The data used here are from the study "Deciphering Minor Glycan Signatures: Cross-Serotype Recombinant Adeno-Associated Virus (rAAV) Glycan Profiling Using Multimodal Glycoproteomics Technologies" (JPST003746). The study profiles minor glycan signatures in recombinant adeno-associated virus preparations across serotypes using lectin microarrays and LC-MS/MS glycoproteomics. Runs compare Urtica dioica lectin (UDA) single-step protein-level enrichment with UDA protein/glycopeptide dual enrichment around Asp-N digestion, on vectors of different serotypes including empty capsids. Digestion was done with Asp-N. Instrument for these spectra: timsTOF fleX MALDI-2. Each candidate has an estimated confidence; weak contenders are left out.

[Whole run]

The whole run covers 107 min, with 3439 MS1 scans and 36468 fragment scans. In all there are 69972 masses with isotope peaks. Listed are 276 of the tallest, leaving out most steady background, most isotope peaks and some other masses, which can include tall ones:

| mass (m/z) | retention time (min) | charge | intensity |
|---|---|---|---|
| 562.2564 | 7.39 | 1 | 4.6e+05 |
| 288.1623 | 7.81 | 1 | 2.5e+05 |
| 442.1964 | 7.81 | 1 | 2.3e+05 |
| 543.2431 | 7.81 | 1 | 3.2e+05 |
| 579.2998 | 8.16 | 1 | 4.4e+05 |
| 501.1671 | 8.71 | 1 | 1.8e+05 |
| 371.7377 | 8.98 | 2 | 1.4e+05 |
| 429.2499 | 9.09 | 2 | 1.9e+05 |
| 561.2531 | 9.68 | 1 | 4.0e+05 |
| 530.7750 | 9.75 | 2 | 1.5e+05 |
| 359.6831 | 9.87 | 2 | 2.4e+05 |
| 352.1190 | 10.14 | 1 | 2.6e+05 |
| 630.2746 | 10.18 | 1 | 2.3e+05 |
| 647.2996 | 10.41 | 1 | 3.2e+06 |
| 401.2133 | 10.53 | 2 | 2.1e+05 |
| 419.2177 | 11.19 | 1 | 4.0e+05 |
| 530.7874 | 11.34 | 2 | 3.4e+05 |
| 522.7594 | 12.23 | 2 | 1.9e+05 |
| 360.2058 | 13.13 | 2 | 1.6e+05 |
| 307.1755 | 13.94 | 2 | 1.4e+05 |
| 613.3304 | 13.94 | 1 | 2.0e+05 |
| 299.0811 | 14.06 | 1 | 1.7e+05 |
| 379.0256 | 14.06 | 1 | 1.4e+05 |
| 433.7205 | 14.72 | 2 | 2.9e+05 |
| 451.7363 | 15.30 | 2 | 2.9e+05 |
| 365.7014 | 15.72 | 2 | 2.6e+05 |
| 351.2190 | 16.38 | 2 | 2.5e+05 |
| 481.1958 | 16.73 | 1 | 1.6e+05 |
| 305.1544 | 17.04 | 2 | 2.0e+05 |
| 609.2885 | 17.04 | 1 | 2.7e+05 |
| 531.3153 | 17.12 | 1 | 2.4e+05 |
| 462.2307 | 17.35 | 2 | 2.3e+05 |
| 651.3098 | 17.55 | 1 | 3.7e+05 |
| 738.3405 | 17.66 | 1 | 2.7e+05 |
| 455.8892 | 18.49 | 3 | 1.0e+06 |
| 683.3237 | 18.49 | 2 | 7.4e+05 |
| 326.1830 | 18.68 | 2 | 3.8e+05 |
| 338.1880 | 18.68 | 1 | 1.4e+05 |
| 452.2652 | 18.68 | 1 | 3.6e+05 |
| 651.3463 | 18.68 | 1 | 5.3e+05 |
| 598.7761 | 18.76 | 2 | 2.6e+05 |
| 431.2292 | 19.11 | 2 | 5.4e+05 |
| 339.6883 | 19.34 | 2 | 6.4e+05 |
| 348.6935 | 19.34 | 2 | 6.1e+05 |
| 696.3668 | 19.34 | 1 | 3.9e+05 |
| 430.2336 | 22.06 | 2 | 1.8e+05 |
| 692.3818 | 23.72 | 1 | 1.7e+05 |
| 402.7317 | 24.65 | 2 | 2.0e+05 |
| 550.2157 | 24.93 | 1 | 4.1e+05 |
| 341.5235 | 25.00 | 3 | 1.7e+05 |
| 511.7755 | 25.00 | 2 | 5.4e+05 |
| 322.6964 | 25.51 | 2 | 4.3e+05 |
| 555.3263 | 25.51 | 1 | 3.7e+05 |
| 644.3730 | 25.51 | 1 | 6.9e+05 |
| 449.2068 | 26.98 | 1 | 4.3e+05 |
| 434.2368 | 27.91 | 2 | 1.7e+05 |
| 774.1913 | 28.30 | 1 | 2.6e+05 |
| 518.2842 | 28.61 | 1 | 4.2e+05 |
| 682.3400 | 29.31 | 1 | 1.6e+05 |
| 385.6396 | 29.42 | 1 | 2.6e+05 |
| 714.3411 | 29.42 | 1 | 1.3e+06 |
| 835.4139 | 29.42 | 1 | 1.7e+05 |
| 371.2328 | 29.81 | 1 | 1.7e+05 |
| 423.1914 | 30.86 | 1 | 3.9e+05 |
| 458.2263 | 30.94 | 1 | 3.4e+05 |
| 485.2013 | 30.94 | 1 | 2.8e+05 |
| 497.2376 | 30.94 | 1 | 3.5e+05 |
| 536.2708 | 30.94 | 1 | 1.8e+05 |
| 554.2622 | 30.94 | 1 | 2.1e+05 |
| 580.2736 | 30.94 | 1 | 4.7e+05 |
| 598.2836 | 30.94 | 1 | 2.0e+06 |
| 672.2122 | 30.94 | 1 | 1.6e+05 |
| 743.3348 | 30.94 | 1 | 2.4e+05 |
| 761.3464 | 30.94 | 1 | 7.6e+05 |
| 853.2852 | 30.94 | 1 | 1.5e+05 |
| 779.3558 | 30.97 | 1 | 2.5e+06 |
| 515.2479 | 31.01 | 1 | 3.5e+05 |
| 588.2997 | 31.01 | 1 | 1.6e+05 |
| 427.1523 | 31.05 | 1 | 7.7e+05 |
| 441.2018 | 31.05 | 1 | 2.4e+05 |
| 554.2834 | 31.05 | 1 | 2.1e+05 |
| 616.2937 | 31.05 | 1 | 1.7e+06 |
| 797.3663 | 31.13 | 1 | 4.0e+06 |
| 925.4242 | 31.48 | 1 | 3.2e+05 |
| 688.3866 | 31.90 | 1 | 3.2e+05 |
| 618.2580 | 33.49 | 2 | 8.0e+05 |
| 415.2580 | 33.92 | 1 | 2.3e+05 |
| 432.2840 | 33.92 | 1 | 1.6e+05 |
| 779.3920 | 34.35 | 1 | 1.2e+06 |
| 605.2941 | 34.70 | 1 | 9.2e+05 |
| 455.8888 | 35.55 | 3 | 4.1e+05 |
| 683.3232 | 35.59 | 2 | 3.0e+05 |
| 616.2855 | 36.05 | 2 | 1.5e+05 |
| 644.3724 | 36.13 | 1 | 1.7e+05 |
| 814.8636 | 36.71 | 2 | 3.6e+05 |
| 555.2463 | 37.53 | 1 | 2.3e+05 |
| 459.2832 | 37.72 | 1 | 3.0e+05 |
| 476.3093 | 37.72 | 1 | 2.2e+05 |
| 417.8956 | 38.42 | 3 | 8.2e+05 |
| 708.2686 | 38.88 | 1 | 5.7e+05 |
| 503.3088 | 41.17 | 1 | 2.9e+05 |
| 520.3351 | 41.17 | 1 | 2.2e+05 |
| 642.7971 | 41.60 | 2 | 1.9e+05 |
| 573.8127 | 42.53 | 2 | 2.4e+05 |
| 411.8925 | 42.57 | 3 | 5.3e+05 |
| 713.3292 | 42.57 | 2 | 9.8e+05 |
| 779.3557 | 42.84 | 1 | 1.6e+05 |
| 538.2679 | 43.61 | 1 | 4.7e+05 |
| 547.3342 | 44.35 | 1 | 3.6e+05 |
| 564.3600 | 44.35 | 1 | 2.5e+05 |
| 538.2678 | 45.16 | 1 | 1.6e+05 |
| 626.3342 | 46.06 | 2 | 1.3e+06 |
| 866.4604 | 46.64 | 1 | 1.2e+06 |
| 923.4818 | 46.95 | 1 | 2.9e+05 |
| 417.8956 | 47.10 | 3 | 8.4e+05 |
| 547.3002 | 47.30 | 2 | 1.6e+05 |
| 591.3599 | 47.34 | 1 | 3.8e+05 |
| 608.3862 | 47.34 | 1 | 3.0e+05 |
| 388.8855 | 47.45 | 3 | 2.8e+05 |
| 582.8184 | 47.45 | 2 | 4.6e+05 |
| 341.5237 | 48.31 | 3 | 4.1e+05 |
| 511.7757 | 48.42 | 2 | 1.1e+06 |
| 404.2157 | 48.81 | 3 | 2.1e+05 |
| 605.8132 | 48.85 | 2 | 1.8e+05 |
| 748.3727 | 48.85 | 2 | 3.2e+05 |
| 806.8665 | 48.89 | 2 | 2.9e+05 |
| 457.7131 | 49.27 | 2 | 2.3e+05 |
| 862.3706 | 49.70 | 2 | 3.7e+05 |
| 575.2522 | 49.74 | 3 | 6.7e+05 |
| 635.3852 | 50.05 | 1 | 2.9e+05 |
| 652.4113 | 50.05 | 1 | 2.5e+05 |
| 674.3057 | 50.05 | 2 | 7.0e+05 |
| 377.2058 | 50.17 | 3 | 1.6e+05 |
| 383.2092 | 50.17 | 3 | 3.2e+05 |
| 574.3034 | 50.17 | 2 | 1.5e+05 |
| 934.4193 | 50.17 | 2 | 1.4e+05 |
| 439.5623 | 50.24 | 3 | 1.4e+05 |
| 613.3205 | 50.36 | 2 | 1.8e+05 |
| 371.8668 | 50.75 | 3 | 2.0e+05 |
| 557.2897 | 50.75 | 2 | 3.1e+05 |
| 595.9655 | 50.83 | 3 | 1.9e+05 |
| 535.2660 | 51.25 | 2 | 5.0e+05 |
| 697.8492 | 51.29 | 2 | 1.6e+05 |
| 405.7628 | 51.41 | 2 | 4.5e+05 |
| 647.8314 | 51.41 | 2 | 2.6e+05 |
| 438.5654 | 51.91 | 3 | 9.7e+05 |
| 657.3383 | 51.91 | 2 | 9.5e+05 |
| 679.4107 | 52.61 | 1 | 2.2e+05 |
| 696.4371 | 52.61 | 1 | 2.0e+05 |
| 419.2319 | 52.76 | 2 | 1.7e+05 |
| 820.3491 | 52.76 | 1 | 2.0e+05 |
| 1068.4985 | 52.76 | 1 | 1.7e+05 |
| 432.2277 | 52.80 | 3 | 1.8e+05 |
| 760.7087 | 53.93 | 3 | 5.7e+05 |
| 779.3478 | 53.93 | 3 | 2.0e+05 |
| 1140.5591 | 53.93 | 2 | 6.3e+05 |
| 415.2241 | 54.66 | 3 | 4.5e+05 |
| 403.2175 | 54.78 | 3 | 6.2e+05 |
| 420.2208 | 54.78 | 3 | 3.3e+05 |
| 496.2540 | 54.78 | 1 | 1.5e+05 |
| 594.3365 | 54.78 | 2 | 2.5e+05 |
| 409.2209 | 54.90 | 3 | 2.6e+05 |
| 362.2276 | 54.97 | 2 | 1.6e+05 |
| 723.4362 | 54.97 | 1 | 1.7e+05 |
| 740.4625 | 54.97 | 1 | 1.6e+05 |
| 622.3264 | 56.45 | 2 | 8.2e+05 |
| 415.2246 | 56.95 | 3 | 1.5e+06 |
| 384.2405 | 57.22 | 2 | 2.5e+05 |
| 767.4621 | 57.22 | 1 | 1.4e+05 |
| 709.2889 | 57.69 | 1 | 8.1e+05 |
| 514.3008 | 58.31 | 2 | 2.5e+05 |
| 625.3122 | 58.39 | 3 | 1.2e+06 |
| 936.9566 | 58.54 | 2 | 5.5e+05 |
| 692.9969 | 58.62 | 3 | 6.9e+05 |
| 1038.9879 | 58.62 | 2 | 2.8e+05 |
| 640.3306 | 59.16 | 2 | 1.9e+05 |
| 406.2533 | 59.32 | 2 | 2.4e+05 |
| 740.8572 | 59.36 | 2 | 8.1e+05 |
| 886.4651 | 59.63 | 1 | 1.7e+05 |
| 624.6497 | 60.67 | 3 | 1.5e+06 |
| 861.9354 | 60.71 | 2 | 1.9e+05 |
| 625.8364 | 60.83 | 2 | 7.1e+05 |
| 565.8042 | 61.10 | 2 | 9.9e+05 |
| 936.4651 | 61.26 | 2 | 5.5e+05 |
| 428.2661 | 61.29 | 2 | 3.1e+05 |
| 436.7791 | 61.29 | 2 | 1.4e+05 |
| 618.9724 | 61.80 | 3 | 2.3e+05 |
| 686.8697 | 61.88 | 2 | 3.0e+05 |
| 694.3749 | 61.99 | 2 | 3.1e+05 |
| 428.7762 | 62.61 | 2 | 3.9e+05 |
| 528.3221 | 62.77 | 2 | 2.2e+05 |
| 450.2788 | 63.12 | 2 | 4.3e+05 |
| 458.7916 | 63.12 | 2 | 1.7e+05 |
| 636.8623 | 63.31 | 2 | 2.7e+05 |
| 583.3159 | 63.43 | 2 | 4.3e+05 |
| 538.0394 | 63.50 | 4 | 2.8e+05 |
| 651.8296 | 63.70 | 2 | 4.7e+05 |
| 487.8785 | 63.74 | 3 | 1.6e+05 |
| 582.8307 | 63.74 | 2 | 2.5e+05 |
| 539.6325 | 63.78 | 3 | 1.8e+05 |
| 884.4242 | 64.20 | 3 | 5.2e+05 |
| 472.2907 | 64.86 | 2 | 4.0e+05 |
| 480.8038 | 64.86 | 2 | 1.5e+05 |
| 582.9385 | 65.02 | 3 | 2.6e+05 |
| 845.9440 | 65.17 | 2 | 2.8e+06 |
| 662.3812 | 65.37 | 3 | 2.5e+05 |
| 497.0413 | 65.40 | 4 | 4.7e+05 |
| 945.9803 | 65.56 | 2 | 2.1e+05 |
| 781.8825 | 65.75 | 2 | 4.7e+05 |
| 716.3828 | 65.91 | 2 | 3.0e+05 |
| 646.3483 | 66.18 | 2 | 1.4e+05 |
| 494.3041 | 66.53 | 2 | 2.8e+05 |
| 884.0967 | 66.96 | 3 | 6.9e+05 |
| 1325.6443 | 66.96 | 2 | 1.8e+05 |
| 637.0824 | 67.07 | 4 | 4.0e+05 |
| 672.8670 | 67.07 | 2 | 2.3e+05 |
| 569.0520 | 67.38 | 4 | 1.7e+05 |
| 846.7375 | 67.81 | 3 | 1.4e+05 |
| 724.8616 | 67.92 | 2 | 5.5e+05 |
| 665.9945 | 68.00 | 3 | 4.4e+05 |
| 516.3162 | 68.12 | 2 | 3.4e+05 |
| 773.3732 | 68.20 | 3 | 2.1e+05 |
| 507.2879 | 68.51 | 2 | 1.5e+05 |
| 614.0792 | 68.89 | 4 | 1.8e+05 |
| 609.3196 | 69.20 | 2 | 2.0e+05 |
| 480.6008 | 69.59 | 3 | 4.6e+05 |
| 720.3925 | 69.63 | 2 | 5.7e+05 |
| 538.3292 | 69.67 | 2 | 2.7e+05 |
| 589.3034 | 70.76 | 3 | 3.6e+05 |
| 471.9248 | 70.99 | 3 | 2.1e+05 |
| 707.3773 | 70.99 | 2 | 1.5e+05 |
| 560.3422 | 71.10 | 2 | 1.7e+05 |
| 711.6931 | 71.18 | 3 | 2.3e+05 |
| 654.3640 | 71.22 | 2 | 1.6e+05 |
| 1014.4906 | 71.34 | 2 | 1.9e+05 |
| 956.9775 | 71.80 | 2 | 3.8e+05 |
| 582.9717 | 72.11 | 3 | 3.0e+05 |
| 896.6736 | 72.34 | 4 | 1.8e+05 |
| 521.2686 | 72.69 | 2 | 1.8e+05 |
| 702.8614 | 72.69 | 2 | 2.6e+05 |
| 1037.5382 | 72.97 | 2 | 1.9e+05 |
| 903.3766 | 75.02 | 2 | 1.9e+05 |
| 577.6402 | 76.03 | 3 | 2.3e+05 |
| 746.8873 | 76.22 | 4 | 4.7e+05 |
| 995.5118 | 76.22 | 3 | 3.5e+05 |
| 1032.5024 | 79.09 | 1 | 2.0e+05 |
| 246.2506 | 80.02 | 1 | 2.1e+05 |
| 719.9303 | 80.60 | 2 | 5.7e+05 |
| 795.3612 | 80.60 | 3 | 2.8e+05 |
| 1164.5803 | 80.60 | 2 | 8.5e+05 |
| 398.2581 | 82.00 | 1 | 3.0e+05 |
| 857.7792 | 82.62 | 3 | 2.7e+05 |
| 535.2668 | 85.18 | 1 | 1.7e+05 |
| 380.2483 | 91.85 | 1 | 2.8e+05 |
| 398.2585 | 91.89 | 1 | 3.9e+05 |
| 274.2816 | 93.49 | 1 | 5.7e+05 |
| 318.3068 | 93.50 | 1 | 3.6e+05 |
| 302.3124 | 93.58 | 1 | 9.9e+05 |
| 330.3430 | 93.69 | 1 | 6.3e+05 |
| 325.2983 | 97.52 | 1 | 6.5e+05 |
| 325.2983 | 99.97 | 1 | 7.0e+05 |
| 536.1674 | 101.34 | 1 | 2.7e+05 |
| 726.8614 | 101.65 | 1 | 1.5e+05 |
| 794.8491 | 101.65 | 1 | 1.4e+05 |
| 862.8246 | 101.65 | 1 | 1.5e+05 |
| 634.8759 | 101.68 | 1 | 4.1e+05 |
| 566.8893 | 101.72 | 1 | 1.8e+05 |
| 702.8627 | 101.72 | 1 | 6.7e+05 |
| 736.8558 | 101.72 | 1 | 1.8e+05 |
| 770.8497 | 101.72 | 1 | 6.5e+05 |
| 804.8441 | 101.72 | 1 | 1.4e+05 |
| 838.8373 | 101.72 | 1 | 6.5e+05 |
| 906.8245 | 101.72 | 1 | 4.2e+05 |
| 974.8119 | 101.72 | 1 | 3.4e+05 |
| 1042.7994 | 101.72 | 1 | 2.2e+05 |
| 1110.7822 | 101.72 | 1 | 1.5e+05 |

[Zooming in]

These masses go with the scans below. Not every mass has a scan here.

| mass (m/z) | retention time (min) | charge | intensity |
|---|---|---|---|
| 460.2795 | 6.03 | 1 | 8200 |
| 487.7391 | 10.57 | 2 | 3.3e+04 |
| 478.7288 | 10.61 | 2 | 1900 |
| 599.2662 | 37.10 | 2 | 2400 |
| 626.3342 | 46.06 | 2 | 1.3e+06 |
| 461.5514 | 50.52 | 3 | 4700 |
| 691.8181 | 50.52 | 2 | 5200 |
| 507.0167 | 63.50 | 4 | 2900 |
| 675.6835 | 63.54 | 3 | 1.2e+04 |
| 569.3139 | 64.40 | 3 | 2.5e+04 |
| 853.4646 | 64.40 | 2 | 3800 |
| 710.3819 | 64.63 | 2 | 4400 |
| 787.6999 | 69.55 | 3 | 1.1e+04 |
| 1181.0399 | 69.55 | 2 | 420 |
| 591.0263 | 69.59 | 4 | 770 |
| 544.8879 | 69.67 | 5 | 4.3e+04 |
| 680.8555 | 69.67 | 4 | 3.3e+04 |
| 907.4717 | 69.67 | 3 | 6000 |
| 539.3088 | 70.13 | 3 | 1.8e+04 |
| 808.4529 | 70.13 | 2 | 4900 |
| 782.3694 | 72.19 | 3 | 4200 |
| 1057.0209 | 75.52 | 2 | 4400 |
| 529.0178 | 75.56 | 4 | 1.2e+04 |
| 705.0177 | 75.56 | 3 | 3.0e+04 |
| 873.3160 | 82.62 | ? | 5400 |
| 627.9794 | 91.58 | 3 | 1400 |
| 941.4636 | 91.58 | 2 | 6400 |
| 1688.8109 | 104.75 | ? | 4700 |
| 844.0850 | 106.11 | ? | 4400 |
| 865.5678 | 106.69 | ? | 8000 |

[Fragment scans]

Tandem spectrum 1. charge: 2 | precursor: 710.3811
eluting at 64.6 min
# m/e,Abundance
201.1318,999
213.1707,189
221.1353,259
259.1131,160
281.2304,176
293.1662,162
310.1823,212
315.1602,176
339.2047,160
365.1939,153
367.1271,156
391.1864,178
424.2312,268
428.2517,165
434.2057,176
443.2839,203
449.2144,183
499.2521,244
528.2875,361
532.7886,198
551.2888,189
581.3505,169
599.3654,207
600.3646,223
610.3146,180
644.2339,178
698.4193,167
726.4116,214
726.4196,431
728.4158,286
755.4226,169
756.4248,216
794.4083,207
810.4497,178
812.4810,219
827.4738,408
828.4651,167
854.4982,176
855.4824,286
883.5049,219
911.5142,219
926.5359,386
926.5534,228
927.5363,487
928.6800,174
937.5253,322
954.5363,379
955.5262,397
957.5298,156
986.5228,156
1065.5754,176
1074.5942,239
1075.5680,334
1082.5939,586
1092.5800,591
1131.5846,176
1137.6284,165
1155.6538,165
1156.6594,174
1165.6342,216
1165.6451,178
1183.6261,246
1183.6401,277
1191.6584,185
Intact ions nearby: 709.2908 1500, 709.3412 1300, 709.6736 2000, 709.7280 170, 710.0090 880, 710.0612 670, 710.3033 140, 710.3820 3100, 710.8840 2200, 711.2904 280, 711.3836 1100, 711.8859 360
Ions assigned: 1092.58 -> y10, 1191.66 -> y11, 499.25 -> b5, 954.54 -> b9, 1082.59 -> b10, 1183.64 -> b11, 1065.58 -> b10-NH3, 1165.63 -> b11-H2O, 926.54 -> a9, 1155.65 -> a11, 1156.66 -> a11 isotope
Top candidate: DIVNGLRSVQTFA
Match confidence: almost certain

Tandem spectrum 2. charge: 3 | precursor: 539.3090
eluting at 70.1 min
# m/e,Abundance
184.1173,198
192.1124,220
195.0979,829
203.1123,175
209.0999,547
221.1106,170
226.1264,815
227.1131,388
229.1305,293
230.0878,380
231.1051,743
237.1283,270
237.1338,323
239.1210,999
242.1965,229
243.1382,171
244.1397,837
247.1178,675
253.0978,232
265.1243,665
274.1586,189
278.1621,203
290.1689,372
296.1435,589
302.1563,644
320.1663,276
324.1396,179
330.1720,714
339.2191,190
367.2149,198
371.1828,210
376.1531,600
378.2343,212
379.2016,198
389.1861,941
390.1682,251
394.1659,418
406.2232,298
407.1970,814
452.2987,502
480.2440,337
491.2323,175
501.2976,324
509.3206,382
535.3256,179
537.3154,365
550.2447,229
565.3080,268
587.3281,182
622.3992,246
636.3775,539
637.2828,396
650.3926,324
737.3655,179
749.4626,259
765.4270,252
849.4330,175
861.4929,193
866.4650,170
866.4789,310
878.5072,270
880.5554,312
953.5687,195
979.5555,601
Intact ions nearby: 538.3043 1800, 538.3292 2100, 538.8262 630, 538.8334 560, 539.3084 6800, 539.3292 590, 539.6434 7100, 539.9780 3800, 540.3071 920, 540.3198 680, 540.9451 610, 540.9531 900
Ions assigned: 880.56 -> y8, 407.20 -> b3, 637.28 -> b5, 849.43 -> b7, 749.46 -> y7-H2O, 389.19 -> b3-H2O, 390.17 -> b3-NH3, 195.10 -> b3-H2O²⁺, 379.20 -> a3
Top candidate: DKYTEVLKTHGLLV
Match confidence: highly likely

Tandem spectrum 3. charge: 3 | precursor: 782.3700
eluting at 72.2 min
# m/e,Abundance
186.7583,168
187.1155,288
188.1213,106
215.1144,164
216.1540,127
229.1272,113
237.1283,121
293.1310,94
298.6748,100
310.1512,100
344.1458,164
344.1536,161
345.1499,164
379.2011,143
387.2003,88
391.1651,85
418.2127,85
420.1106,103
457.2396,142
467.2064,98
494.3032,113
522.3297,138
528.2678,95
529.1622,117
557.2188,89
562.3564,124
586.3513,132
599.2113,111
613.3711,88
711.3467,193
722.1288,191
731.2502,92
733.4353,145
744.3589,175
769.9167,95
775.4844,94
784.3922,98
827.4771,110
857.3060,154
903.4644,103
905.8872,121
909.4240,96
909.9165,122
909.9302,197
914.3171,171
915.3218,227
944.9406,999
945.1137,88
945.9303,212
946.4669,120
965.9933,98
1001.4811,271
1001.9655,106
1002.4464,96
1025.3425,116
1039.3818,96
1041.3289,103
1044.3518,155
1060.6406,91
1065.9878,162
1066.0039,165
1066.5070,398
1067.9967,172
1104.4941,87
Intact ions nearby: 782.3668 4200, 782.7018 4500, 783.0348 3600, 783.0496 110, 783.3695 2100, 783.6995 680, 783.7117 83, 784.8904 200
Ions assigned: 599.21 -> y5, 914.32 -> y8, 909.42 -> y15²⁺, 944.94 -> y16²⁺, 1001.48 -> y17²⁺, 1066.00 -> y18²⁺, 344.15 -> b3, 528.27 -> b5, 1025.34 -> y9-H2O, 909.93 -> y15²⁺ isotope, 1066.51 -> y18²⁺ isotope
Top candidate: DVEIATYRKLLEGEEC[+45.9877]RMSG
Match confidence: highly likely

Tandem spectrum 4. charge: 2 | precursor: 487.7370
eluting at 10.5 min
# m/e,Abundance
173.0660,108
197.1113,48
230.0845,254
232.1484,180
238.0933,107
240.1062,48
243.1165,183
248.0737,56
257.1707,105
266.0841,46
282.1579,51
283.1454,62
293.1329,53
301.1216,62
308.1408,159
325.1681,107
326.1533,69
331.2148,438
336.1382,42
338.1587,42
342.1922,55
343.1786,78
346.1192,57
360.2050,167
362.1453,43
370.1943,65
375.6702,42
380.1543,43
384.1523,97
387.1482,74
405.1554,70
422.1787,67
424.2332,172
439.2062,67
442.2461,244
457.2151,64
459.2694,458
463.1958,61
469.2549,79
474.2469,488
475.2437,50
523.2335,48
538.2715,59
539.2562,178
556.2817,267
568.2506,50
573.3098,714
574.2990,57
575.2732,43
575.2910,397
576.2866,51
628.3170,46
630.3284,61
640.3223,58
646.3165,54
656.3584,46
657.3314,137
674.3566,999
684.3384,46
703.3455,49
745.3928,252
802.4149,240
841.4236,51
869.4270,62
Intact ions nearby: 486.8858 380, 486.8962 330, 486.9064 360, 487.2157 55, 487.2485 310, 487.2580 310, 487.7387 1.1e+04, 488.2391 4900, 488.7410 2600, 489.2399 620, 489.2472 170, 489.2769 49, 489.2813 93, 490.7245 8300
Ions assigned: 459.27 -> y4, 573.31 -> y5, 674.36 -> y6, 745.39 -> y7, 802.41 -> y8, 556.28 -> y5-NH3, 657.33 -> y6-NH3, 841.42 -> y9-H2O, 384.15 -> b5-H2O
Top candidate: DGGATNQGRV
Match confidence: almost certain

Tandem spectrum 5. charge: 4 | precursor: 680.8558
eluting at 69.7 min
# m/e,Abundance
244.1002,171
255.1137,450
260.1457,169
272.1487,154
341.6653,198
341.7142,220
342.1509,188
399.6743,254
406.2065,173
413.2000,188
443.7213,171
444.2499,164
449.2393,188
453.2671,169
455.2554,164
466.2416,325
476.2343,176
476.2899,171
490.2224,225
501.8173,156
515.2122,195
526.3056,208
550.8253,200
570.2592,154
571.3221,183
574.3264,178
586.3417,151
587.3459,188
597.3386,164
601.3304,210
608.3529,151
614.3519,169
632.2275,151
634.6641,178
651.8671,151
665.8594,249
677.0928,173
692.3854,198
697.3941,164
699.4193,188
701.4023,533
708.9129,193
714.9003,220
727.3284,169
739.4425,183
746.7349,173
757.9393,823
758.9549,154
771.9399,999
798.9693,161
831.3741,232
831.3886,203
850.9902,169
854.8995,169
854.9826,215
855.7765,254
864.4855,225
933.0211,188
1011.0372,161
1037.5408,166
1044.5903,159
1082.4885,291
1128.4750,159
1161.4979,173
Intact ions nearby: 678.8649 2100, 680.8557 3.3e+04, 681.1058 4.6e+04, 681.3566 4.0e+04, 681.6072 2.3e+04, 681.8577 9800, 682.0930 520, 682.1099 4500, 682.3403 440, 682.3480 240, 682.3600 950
Ions assigned: 466.24 -> y3, 831.39 -> y6, 571.32 -> b5, 699.42 -> b6, 444.25 -> b8²⁺, 665.86 -> b11²⁺, 771.94 -> b13²⁺, 1161.50 -> y9-NH3, 255.11 -> b2-NH3, 854.98 -> b15-H2O²⁺
Top candidate: DRVVTKSTRTWVLPSYNNHQYR
Match confidence: highly likely

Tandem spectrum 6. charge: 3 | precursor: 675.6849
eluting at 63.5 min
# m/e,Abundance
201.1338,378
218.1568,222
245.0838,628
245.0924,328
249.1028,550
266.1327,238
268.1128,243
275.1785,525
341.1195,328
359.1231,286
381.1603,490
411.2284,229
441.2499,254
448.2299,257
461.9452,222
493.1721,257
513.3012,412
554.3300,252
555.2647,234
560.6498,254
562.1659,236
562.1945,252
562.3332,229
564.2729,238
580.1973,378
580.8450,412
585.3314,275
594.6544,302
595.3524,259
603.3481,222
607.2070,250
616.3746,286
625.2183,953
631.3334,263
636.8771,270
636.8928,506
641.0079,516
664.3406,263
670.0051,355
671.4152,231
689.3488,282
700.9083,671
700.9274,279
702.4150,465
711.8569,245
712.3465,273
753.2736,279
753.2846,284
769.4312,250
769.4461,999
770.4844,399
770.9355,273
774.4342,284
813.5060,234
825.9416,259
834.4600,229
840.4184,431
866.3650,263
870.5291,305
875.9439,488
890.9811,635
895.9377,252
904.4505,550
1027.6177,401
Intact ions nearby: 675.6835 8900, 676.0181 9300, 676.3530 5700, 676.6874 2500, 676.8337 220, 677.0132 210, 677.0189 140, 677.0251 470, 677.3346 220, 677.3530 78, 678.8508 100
Ions assigned: 603.35 -> y7, 702.42 -> y8, 636.89 -> y13²⁺, 700.91 -> y14²⁺, 769.45 -> y15²⁺, 890.98 -> y17²⁺, 359.12 -> b3, 625.22 -> b5, 753.28 -> b6, 866.37 -> b7, 711.86 -> b12²⁺, 840.42 -> b15²⁺, 875.94 -> b16²⁺, 904.45 -> b17²⁺, 585.33 -> y7-H2O, 607.21 -> b5-H2O, 895.94 -> b17-NH3²⁺, 670.01 -> parent-NH3³⁺
Top candidate: DENEHQLSLRTVSLGAGAK
Match confidence: almost certain

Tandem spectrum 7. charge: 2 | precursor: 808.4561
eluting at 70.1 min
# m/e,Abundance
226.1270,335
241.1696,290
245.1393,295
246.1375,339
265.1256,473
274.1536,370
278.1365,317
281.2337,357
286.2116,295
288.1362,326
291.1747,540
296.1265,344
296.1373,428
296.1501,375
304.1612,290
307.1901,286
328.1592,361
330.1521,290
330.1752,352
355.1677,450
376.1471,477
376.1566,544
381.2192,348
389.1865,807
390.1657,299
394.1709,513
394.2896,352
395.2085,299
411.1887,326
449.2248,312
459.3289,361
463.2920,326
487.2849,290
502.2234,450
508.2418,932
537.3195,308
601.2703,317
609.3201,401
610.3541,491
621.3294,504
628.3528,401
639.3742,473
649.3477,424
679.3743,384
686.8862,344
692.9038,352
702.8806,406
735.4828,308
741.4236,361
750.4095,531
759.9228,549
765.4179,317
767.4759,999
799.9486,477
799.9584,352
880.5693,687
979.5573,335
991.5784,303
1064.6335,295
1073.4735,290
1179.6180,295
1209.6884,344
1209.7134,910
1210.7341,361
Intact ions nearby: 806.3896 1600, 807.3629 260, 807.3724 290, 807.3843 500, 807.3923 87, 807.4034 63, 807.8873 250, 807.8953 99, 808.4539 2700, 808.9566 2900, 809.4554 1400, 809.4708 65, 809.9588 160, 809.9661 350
Ions assigned: 639.37 -> y6, 767.48 -> y7, 880.57 -> y8, 1209.71 -> y11, 686.89 -> y12²⁺, 508.24 -> b4, 389.19 -> b3-H2O, 390.17 -> b3-NH3, 799.95 -> parent-NH3²⁺
Top candidate: DKYTEVLKTHGLLV
Match confidence: highly likely

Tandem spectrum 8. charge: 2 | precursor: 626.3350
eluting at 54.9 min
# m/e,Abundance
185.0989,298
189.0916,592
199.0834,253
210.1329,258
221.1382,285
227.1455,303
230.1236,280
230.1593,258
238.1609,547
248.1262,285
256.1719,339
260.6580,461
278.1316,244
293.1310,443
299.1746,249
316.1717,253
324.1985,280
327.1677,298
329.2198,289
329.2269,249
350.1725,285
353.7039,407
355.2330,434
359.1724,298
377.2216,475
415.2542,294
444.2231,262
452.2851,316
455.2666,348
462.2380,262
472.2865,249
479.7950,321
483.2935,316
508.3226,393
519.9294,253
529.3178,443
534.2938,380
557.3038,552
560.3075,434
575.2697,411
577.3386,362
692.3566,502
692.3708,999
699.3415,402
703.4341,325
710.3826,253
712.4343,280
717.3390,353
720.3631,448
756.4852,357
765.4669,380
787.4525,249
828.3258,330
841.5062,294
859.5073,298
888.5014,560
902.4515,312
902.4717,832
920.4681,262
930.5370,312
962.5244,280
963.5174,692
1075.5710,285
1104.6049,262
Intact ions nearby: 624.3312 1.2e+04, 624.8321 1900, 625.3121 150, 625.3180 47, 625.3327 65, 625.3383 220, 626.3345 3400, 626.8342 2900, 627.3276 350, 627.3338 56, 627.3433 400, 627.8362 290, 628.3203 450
Ions assigned: 444.22 -> b4, 557.30 -> b5, 720.36 -> b6, 920.47 -> b8, 1104.60 -> b10, 962.52 -> y9-H2O, 560.31 -> y10-NH3²⁺, 902.47 -> b8-H2O, 692.37 -> a6
Top candidate: DRATLYVTAIE
Match confidence: highly likely

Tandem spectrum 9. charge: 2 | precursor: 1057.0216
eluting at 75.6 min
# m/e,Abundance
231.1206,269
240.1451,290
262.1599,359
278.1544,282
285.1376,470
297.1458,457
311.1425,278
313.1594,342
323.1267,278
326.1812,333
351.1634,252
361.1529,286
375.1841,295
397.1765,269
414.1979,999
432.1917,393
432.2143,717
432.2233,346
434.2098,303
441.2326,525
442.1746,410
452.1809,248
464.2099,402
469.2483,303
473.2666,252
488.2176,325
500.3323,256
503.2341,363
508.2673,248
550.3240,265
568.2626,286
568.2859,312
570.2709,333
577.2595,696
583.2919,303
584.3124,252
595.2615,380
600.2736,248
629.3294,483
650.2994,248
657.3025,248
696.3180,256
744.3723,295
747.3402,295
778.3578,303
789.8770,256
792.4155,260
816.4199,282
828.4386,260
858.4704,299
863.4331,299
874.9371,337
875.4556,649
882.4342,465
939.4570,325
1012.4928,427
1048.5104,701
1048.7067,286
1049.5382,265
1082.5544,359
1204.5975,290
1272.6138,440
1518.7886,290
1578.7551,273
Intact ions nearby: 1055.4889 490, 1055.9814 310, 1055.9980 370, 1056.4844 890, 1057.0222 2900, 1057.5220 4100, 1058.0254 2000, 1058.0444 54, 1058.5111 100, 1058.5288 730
Ions assigned: 503.23 -> y4, 650.30 -> y5, 747.34 -> y6, 1204.60 -> y11, 1518.79 -> y13, 432.21 -> b4, 595.26 -> b5, 1012.49 -> b17²⁺, 414.20 -> b4-H2O, 577.26 -> b5-H2O, 1048.51 -> parent-NH3²⁺
Top candidate: DTKSYWKSLGISPFHEFA
Match confidence: about even

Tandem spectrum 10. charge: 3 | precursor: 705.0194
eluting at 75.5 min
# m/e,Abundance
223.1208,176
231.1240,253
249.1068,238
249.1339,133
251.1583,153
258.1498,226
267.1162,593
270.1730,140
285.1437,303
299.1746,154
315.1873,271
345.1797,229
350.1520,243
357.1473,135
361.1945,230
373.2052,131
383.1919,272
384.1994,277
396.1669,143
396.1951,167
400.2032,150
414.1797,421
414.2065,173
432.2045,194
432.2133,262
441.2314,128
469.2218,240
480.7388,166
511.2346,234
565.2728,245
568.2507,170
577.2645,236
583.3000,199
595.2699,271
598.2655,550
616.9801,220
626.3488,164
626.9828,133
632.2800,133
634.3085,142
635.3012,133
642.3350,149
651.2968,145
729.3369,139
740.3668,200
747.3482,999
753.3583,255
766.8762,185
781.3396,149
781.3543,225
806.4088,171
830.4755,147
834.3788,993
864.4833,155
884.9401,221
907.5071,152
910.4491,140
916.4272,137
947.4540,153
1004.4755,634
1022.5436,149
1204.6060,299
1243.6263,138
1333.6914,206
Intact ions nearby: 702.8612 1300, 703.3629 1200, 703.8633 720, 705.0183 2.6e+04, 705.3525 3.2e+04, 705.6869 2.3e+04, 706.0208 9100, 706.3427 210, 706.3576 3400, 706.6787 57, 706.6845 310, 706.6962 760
Ions assigned: 747.35 -> y6, 834.38 -> y7, 947.45 -> y8, 1004.48 -> y9, 1204.61 -> y11, 884.94 -> y15²⁺, 345.18 -> b3, 432.21 -> b4, 595.27 -> b5, 781.35 -> b6, 632.28 -> y5-H2O, 729.34 -> y6-H2O, 414.21 -> b4-H2O, 577.26 -> b5-H2O, 753.36 -> a6, 396.17 -> int(FHE-H2O), 414.18 -> int(FHE), 469.22 -> int(SPFH), 511.23 -> int(PFHE)
Top candidate: DTKSYWKSLGISPFHEFA
Match confidence: almost certain

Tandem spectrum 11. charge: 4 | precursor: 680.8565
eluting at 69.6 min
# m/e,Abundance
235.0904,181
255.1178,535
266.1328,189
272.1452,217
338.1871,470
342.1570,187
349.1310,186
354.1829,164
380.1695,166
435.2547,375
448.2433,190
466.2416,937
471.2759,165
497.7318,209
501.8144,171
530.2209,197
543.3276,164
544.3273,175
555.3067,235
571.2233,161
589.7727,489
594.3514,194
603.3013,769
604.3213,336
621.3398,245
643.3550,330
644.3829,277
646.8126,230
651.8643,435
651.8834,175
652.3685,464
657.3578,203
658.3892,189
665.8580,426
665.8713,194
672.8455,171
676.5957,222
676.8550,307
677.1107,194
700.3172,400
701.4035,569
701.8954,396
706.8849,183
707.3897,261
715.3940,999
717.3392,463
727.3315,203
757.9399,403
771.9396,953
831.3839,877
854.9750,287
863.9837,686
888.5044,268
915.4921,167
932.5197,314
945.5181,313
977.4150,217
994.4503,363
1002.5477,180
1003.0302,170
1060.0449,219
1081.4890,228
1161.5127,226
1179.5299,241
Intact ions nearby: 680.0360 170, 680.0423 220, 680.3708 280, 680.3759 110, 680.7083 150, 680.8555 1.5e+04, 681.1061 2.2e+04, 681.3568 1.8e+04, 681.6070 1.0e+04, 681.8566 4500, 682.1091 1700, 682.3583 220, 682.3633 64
The same precursor as scan 5 and at about the same time. The peaks in common include scan 5's b11²⁺, b13²⁺, y3 and y6.
Ions assigned: 338.19 -> y2, 466.24 -> y3, 603.30 -> y4, 717.34 -> y5, 831.38 -> y6, 994.45 -> y7, 497.73 -> y7²⁺, 1081.49 -> y8, 589.77 -> y9²⁺, 665.87 -> b11²⁺, 715.39 -> b12²⁺, 771.94 -> b13²⁺, 863.98 -> b15²⁺, 945.52 -> b16²⁺, 1002.55 -> b17²⁺, 700.32 -> y5-NH3, 977.42 -> y7-NH3, 1161.51 -> y9-NH3, 354.18 -> b3-NH3, 657.36 -> b11-NH3²⁺, 706.88 -> b12-NH3²⁺, 854.98 -> b15-H2O²⁺, 676.60 -> parent-NH3⁴⁺, 380.17 -> int(NHQ), 707.39 -> b12-NH3²⁺ isotope
Top candidate: DRVVTKSTRTWVLPSYNNHQYR
Match confidence: highly likely

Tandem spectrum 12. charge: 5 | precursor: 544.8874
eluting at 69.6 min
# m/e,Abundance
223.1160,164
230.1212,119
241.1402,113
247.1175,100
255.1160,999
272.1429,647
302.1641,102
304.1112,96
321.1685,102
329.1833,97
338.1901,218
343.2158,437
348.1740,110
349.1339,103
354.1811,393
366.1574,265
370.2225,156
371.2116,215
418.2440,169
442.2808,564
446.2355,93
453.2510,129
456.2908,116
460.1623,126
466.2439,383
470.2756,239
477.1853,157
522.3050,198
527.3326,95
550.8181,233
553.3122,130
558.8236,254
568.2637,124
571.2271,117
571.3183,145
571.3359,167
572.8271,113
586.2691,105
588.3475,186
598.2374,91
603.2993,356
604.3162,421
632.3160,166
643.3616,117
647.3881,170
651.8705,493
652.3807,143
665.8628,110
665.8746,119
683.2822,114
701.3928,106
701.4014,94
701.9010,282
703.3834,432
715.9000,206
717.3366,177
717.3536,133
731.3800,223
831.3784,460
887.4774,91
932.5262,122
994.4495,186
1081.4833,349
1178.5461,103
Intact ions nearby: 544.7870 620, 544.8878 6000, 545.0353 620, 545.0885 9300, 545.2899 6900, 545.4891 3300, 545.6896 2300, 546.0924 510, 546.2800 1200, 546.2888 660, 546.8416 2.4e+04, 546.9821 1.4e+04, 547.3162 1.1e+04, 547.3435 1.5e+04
Same neutral mass as scan 11, at another charge and at about the same time. Recurring here: that scan's b11²⁺, y3, y4, y5, y6, y7 and y8.
Ions assigned: 466.24 -> y3, 603.30 -> y4, 717.34 -> y5, 831.38 -> y6, 994.45 -> y7, 1081.48 -> y8, 1178.55 -> y9, 717.35 -> y17³⁺, 470.28 -> b4, 571.32 -> b5, 887.48 -> b8, 522.31 -> b9²⁺, 572.83 -> b10²⁺, 665.86 -> b11²⁺, 586.27 -> y4-NH3, 354.18 -> b3-NH3, 453.25 -> b4-NH3, 553.31 -> b5-H2O, 442.28 -> a4, 446.24 -> int(STRT), 456.29 -> int(RVVT)
Top candidate: DRVVTKSTRTWVLPSYNNHQYR
Match confidence: almost certain

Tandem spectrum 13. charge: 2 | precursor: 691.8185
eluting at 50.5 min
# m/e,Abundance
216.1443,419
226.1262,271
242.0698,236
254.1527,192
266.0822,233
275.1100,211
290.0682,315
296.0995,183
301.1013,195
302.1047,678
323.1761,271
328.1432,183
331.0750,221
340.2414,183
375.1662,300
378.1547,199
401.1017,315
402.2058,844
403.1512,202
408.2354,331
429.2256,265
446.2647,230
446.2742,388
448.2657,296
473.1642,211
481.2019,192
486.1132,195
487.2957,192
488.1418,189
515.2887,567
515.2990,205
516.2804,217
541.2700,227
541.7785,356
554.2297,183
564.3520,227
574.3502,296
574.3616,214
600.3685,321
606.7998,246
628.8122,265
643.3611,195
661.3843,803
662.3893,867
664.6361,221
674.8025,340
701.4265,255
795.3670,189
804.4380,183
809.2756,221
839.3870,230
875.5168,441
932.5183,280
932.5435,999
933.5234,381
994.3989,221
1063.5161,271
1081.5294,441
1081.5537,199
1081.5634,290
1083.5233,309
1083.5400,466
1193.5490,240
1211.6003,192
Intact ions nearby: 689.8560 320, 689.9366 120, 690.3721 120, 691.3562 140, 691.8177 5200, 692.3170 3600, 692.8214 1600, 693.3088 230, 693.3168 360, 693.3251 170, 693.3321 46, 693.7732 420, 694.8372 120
Ions assigned: 446.26 -> y4, 574.35 -> y5, 661.38 -> y6, 875.52 -> y8, 932.54 -> y9, 1081.53 -> y10, 541.27 -> y10²⁺, 809.28 -> b8, 994.40 -> b10, 1063.52 -> y10-H2O, 1193.55 -> y11-NH3
Top candidate: DGEC[+45.9877]GTLSKGELK
Match confidence: highly likely

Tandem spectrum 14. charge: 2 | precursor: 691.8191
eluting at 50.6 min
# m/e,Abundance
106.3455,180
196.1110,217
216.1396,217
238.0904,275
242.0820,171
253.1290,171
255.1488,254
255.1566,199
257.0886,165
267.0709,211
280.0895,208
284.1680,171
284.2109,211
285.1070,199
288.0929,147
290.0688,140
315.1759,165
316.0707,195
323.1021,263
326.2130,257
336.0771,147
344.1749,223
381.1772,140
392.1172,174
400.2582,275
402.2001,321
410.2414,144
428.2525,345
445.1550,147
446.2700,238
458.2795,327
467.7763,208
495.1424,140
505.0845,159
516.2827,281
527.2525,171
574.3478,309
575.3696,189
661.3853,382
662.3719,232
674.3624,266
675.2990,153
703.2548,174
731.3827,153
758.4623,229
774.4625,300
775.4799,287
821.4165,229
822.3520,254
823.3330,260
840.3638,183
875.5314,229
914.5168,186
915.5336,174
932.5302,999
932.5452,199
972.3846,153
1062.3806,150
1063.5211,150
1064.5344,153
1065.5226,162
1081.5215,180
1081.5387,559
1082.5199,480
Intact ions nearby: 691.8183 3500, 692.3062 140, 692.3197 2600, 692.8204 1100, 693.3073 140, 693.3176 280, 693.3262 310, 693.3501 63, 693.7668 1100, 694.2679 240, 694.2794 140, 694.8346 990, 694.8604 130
Same precursor as scan 13 and at about the same time. Shared peaks include scan 13's y5, y6, y8, y9 and y10.
Ions assigned: 574.35 -> y5, 661.39 -> y6, 774.46 -> y7, 875.53 -> y8, 932.55 -> y9, 1081.54 -> y10, 428.25 -> y4-H2O, 914.52 -> y9-H2O, 1063.52 -> y10-H2O
Top candidate: DGEC[+45.9877]GTLSKGELK
Match confidence: highly likely

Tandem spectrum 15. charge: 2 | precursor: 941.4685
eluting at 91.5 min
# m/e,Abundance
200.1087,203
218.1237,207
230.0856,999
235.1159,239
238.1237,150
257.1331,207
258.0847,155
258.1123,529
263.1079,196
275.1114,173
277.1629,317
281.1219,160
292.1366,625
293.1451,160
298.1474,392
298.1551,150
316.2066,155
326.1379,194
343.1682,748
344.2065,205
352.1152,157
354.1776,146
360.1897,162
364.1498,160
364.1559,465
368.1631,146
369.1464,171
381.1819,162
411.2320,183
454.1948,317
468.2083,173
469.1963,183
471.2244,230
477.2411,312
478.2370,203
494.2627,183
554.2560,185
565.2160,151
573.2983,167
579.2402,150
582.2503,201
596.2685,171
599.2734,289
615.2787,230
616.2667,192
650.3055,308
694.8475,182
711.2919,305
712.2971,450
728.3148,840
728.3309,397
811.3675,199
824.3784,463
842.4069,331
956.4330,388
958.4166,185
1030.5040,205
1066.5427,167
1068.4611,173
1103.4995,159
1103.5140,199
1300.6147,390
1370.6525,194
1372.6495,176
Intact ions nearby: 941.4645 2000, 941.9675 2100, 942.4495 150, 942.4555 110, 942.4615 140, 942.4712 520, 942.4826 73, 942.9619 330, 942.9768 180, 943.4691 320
Ions assigned: 381.18 -> y3, 494.26 -> y4, 471.22 -> b4, 599.27 -> b5, 728.31 -> b6, 956.43 -> b8, 1103.50 -> b9, 364.15 -> y3-NH3, 477.24 -> y4-NH3, 326.14 -> b3-NH3, 454.19 -> b4-NH3, 582.25 -> b5-NH3, 711.29 -> b6-NH3, 824.38 -> b7-NH3, 1300.61 -> b11-NH3, 1370.65 -> b12-H2O
Top candidate: DNLQQEIDFLTALYQA
Match confidence: highly likely

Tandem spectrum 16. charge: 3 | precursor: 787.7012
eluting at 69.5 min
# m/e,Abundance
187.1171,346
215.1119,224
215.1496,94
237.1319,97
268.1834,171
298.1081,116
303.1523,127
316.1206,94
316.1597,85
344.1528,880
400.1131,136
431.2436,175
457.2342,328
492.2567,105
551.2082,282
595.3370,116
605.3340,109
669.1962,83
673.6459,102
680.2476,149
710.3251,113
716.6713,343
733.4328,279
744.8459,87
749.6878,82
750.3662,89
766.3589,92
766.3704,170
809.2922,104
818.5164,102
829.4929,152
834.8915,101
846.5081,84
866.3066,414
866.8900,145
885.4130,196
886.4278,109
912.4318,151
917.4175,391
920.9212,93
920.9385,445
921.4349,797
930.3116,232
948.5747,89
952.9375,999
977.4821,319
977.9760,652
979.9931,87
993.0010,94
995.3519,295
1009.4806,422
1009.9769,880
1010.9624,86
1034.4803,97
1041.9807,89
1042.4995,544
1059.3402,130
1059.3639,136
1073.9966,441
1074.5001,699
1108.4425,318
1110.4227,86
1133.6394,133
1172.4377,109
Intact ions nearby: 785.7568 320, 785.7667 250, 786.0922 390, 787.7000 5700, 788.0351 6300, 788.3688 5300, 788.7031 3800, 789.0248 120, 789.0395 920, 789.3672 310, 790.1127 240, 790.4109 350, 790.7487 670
Compared with scan 3, the neutral mass is about 15.99 Da heavier. Moved by the same mass, divided by the ion's charge: that scan's y8 to 930.31, y15²⁺ to 917.42, y16²⁺ to 952.94, y17²⁺ to 1009.48, y18²⁺ to 1074.00.
Ions assigned: 930.31 -> y8, 1059.36 -> y9, 1172.44 -> y10, 866.89 -> y14²⁺, 917.42 -> y15²⁺, 952.94 -> y16²⁺, 1009.48 -> y17²⁺, 1074.00 -> y18²⁺, 457.23 -> b4, 595.34 -> b10²⁺, 551.21 -> y5-CH4SO, 680.25 -> y6-CH4SO, 809.29 -> y7-CH4SO, 995.35 -> y9-CH4SO, 1108.44 -> y10-CH4SO, 834.89 -> y14-CH4SO²⁺, 920.94 -> y16-CH4SO²⁺, 977.48 -> y17-CH4SO²⁺, 766.37 -> parent-CH4SO³⁺, 492.26 -> int(ATYR), 921.43 -> y16-CH4SO²⁺ isotope, 977.98 -> y17-CH4SO²⁺ isotope, 1009.98 -> y17²⁺ isotope, 1074.50 -> y18²⁺ isotope
Top candidate: DVEIATYRKLLEGEEC[+45.9877]RM[+15.9949]SG
Match confidence: highly likely

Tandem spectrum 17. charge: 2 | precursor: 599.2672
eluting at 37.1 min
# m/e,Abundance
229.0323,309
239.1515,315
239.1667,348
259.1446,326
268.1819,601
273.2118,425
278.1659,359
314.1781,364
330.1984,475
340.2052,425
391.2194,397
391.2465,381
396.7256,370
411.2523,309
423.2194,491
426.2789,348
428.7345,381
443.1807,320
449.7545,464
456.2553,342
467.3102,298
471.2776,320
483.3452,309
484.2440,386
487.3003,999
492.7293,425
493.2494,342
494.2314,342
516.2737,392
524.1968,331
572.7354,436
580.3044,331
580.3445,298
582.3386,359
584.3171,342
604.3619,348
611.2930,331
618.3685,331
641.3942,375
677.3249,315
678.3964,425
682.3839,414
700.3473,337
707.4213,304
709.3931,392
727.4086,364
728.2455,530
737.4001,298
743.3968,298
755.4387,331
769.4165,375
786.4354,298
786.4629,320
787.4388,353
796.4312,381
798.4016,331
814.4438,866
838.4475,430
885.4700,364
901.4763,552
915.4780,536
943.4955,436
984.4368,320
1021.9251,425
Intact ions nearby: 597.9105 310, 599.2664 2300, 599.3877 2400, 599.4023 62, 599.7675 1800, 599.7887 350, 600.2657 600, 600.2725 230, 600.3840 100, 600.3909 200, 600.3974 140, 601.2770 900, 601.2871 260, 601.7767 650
Ions assigned: 728.25 -> y6, 727.41 -> b6, 814.44 -> b7, 943.50 -> b8, 709.39 -> b6-H2O, 796.43 -> b7-H2O
Top candidate: DVVRKESESC[+45.9877]
Match confidence: highly likely

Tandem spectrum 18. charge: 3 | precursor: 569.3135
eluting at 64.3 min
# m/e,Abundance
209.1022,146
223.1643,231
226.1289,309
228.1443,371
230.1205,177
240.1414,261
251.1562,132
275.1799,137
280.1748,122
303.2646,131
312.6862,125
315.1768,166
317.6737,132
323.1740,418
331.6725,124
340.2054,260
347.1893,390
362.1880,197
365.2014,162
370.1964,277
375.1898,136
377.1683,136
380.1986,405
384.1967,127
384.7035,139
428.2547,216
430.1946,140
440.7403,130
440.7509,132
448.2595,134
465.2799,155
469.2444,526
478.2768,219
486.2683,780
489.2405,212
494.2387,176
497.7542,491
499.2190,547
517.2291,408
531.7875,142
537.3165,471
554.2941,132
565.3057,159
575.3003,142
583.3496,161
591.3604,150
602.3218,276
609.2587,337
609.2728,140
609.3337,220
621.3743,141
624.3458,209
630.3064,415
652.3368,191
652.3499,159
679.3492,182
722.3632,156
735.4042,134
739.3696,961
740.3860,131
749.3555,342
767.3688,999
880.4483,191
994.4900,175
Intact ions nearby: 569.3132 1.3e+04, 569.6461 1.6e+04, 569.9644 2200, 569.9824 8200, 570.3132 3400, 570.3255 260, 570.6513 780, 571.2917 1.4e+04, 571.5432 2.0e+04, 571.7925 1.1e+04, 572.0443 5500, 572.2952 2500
Ions assigned: 486.27 -> y4, 517.23 -> b5, 630.31 -> b6, 767.37 -> b7, 880.45 -> b8, 994.49 -> b9, 497.75 -> b9²⁺, 554.29 -> b10²⁺, 469.24 -> y4-NH3, 499.22 -> b5-H2O, 749.36 -> b7-H2O, 375.19 -> b7-H2O²⁺, 489.24 -> b9-NH3²⁺, 602.32 -> b11-NH3²⁺, 739.37 -> a7, 478.28 -> int(LHIN)
Top candidate: DSGKELHINLIPNKQ
Match confidence: almost certain

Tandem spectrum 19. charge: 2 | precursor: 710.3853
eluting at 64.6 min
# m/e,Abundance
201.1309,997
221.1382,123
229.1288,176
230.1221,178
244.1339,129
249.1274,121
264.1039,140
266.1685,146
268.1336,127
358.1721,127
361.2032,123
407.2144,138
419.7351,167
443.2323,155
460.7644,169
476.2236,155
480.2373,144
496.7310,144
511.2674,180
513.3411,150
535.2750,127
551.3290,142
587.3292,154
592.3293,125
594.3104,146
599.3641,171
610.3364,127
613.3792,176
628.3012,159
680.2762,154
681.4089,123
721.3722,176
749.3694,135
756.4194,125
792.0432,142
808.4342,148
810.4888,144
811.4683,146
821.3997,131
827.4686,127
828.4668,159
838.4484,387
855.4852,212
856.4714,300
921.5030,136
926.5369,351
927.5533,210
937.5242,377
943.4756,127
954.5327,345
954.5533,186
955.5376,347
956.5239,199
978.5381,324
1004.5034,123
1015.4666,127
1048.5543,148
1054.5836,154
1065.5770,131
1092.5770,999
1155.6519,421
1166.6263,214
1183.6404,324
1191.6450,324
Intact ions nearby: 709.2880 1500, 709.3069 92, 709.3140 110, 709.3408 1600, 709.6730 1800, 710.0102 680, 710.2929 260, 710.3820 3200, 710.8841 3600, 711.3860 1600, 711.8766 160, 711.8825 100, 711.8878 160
The same precursor as scan 1 and at about the same time. Shared peaks include scan 1's b9, b11, y10 and y11.
Ions assigned: 808.43 -> y7, 921.50 -> y8, 978.54 -> y9, 1092.58 -> y10, 1191.65 -> y11, 855.49 -> b8, 954.53 -> b9, 1183.64 -> b11, 592.33 -> b11²⁺, 587.33 -> y11-H2O²⁺, 838.45 -> b8-NH3, 937.52 -> b9-NH3, 1065.58 -> b10-NH3, 1166.63 -> b11-NH3, 827.47 -> a8, 926.54 -> a9, 1155.65 -> a11, 955.54 -> b9 isotope
Top candidate: DIVNGLRSVQTFA
Match confidence: almost certain

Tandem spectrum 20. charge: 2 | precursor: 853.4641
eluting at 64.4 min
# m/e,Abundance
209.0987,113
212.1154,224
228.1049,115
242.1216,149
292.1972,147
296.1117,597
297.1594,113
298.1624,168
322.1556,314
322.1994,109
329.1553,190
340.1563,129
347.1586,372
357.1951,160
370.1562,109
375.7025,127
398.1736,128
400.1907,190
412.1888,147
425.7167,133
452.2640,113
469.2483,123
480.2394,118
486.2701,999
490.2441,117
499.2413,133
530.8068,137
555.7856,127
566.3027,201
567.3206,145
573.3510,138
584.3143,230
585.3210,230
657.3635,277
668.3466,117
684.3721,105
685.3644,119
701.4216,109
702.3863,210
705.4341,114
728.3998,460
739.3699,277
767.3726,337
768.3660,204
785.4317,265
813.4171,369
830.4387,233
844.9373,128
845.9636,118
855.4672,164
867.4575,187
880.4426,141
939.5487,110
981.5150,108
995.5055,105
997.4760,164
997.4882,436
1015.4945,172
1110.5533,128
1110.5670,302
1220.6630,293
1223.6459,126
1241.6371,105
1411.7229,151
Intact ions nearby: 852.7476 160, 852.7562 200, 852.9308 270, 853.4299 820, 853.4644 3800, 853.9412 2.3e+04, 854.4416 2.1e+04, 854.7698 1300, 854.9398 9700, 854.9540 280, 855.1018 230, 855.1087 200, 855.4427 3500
Same neutral mass as scan 18, in a different charge state and at about the same time. The peaks in common include scan 18's b7, b8 and y4.
Ions assigned: 486.27 -> y4, 939.55 -> y8, 767.37 -> b7, 880.44 -> b8, 1220.66 -> b11, 469.25 -> y4-NH3, 739.37 -> a7, 844.94 -> parent-NH3²⁺
Top candidate: DSGKELHINLIPNKQ
Match confidence: about even

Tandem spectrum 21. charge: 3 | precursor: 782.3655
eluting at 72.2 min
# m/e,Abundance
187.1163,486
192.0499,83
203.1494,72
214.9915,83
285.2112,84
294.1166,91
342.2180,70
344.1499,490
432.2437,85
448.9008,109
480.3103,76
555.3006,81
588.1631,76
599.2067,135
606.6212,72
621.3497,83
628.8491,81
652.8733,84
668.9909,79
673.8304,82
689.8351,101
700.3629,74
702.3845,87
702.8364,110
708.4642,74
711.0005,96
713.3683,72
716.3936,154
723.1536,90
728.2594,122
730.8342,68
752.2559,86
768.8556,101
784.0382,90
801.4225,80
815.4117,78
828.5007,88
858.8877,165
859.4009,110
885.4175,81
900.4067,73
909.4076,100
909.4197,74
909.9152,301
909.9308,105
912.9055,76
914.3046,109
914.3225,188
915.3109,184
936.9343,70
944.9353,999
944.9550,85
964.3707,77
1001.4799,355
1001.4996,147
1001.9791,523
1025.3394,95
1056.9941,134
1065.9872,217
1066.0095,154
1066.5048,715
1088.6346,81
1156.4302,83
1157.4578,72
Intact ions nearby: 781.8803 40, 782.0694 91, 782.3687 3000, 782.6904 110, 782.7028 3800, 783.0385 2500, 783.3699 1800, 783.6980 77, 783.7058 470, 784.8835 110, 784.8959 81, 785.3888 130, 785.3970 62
The same precursor as scan 3 and at about the same time. Shared peaks include scan 3's b3, y5, y8, y15²⁺, y16²⁺, y17²⁺ and y18²⁺.
Ions assigned: 294.12 -> y3, 599.21 -> y5, 728.26 -> y6, 914.32 -> y8, 1156.43 -> y10, 858.89 -> y14²⁺, 909.42 -> y15²⁺, 944.94 -> y16²⁺, 1001.48 -> y17²⁺, 1066.01 -> y18²⁺, 711.00 -> y18³⁺, 344.15 -> b3, 716.39 -> b12²⁺, 1025.34 -> y9-H2O, 768.86 -> y13-NH3²⁺, 900.41 -> y15-H2O²⁺, 1056.99 -> y18-H2O²⁺, 1001.98 -> y17²⁺ isotope
Top candidate: DVEIATYRKLLEGEEC[+45.9877]RMSG
Match confidence: highly likely

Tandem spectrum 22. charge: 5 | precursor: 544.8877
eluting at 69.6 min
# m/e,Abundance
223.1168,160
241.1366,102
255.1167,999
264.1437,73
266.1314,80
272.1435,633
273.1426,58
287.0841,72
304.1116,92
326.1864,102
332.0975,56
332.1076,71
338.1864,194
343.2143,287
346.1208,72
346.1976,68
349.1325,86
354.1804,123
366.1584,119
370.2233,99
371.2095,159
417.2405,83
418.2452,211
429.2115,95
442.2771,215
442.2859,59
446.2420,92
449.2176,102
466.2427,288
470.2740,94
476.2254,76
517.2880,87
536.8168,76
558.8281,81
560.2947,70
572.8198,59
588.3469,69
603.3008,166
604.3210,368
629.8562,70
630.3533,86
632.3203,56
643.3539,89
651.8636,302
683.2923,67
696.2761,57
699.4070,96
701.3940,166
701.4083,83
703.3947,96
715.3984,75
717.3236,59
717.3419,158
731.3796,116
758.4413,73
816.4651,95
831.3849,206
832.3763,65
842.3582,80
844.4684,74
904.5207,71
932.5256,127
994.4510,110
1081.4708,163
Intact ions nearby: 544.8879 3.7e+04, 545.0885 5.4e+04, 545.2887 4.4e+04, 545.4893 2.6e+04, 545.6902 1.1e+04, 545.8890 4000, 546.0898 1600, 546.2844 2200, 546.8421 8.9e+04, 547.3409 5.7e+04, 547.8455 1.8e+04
The same precursor as scan 12 and at about the same time. Shared peaks include scan 12's b4, b10²⁺, y3, y4, y5, y6, y7 and y8.
Ions assigned: 338.19 -> y2, 466.24 -> y3, 603.30 -> y4, 717.34 -> y5, 831.38 -> y6, 994.45 -> y7, 1081.47 -> y8, 371.21 -> b3, 470.27 -> b4, 699.41 -> b6, 572.82 -> b10²⁺, 715.40 -> b12²⁺, 449.22 -> y3-NH3, 354.18 -> b3-NH3, 343.21 -> a3, 442.28 -> a4
Top candidate: DRVVTKSTRTWVLPSYNNHQYR
Match confidence: almost certain

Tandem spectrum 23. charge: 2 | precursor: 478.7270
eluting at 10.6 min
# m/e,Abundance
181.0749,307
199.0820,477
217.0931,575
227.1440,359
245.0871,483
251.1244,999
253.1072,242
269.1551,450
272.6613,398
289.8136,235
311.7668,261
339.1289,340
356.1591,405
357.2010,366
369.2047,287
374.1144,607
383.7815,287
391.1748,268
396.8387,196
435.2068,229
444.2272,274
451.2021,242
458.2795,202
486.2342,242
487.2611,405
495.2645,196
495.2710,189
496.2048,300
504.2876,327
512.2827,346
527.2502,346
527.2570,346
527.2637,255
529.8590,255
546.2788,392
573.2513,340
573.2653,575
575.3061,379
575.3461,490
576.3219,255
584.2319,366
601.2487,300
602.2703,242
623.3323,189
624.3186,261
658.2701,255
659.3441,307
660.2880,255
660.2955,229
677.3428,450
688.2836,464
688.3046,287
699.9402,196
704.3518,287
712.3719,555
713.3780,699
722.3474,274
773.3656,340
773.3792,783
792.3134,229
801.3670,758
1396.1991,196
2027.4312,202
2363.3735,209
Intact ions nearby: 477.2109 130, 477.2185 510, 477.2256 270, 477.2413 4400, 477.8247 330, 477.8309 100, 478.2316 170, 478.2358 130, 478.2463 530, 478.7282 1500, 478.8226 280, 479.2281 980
Ions assigned: 712.37 -> y6, 601.25 -> b5, 688.28 -> b6, 801.37 -> b7, 495.26 -> y4-NH3, 623.33 -> y5-H2O, 624.32 -> y5-NH3, 584.23 -> b5-NH3, 573.27 -> a5, 660.30 -> a6, 773.38 -> a7
Top candidate: DEAERSLH
Match confidence: highly likely

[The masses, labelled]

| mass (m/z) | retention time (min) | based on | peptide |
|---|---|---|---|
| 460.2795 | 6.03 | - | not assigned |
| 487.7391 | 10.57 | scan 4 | DGGATNQGRV |
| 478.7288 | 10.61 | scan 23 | DEAERSLH |
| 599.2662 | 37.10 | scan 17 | DVVRKESESC[+45.9877] |
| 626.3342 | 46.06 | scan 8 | DRATLYVTAIE |
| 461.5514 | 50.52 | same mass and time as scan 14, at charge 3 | DGEC[+45.9877]GTLSKGELK |
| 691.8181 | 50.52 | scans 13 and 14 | DGEC[+45.9877]GTLSKGELK |
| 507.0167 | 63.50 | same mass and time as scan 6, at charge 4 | DENEHQLSLRTVSLGAGAK |
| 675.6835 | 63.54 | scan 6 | DENEHQLSLRTVSLGAGAK |
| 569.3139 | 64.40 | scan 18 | DSGKELHINLIPNKQ |
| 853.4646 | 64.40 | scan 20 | DSGKELHINLIPNKQ (uncertain) |
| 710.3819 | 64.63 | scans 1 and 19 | DIVNGLRSVQTFA |
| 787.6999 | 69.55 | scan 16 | DVEIATYRKLLEGEEC[+45.9877]RM[+15.9949]SG |
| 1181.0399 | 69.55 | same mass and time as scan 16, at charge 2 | DVEIATYRKLLEGEEC[+45.9877]RM[+15.9949]SG |
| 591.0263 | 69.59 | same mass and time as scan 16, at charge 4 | DVEIATYRKLLEGEEC[+45.9877]RM[+15.9949]SG |
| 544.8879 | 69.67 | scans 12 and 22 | DRVVTKSTRTWVLPSYNNHQYR |
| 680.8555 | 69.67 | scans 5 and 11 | DRVVTKSTRTWVLPSYNNHQYR |
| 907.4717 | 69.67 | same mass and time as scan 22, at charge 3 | DRVVTKSTRTWVLPSYNNHQYR |
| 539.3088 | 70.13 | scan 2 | DKYTEVLKTHGLLV |
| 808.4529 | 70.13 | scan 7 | DKYTEVLKTHGLLV |
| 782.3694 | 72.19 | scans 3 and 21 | DVEIATYRKLLEGEEC[+45.9877]RMSG |
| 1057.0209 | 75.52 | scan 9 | DTKSYWKSLGISPFHEFA (uncertain) |
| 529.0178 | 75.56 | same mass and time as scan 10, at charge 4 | DTKSYWKSLGISPFHEFA |
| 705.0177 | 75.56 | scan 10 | DTKSYWKSLGISPFHEFA |
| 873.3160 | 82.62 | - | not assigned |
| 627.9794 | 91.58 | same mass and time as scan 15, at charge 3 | DNLQQEIDFLTALYQA |
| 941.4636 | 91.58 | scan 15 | DNLQQEIDFLTALYQA |
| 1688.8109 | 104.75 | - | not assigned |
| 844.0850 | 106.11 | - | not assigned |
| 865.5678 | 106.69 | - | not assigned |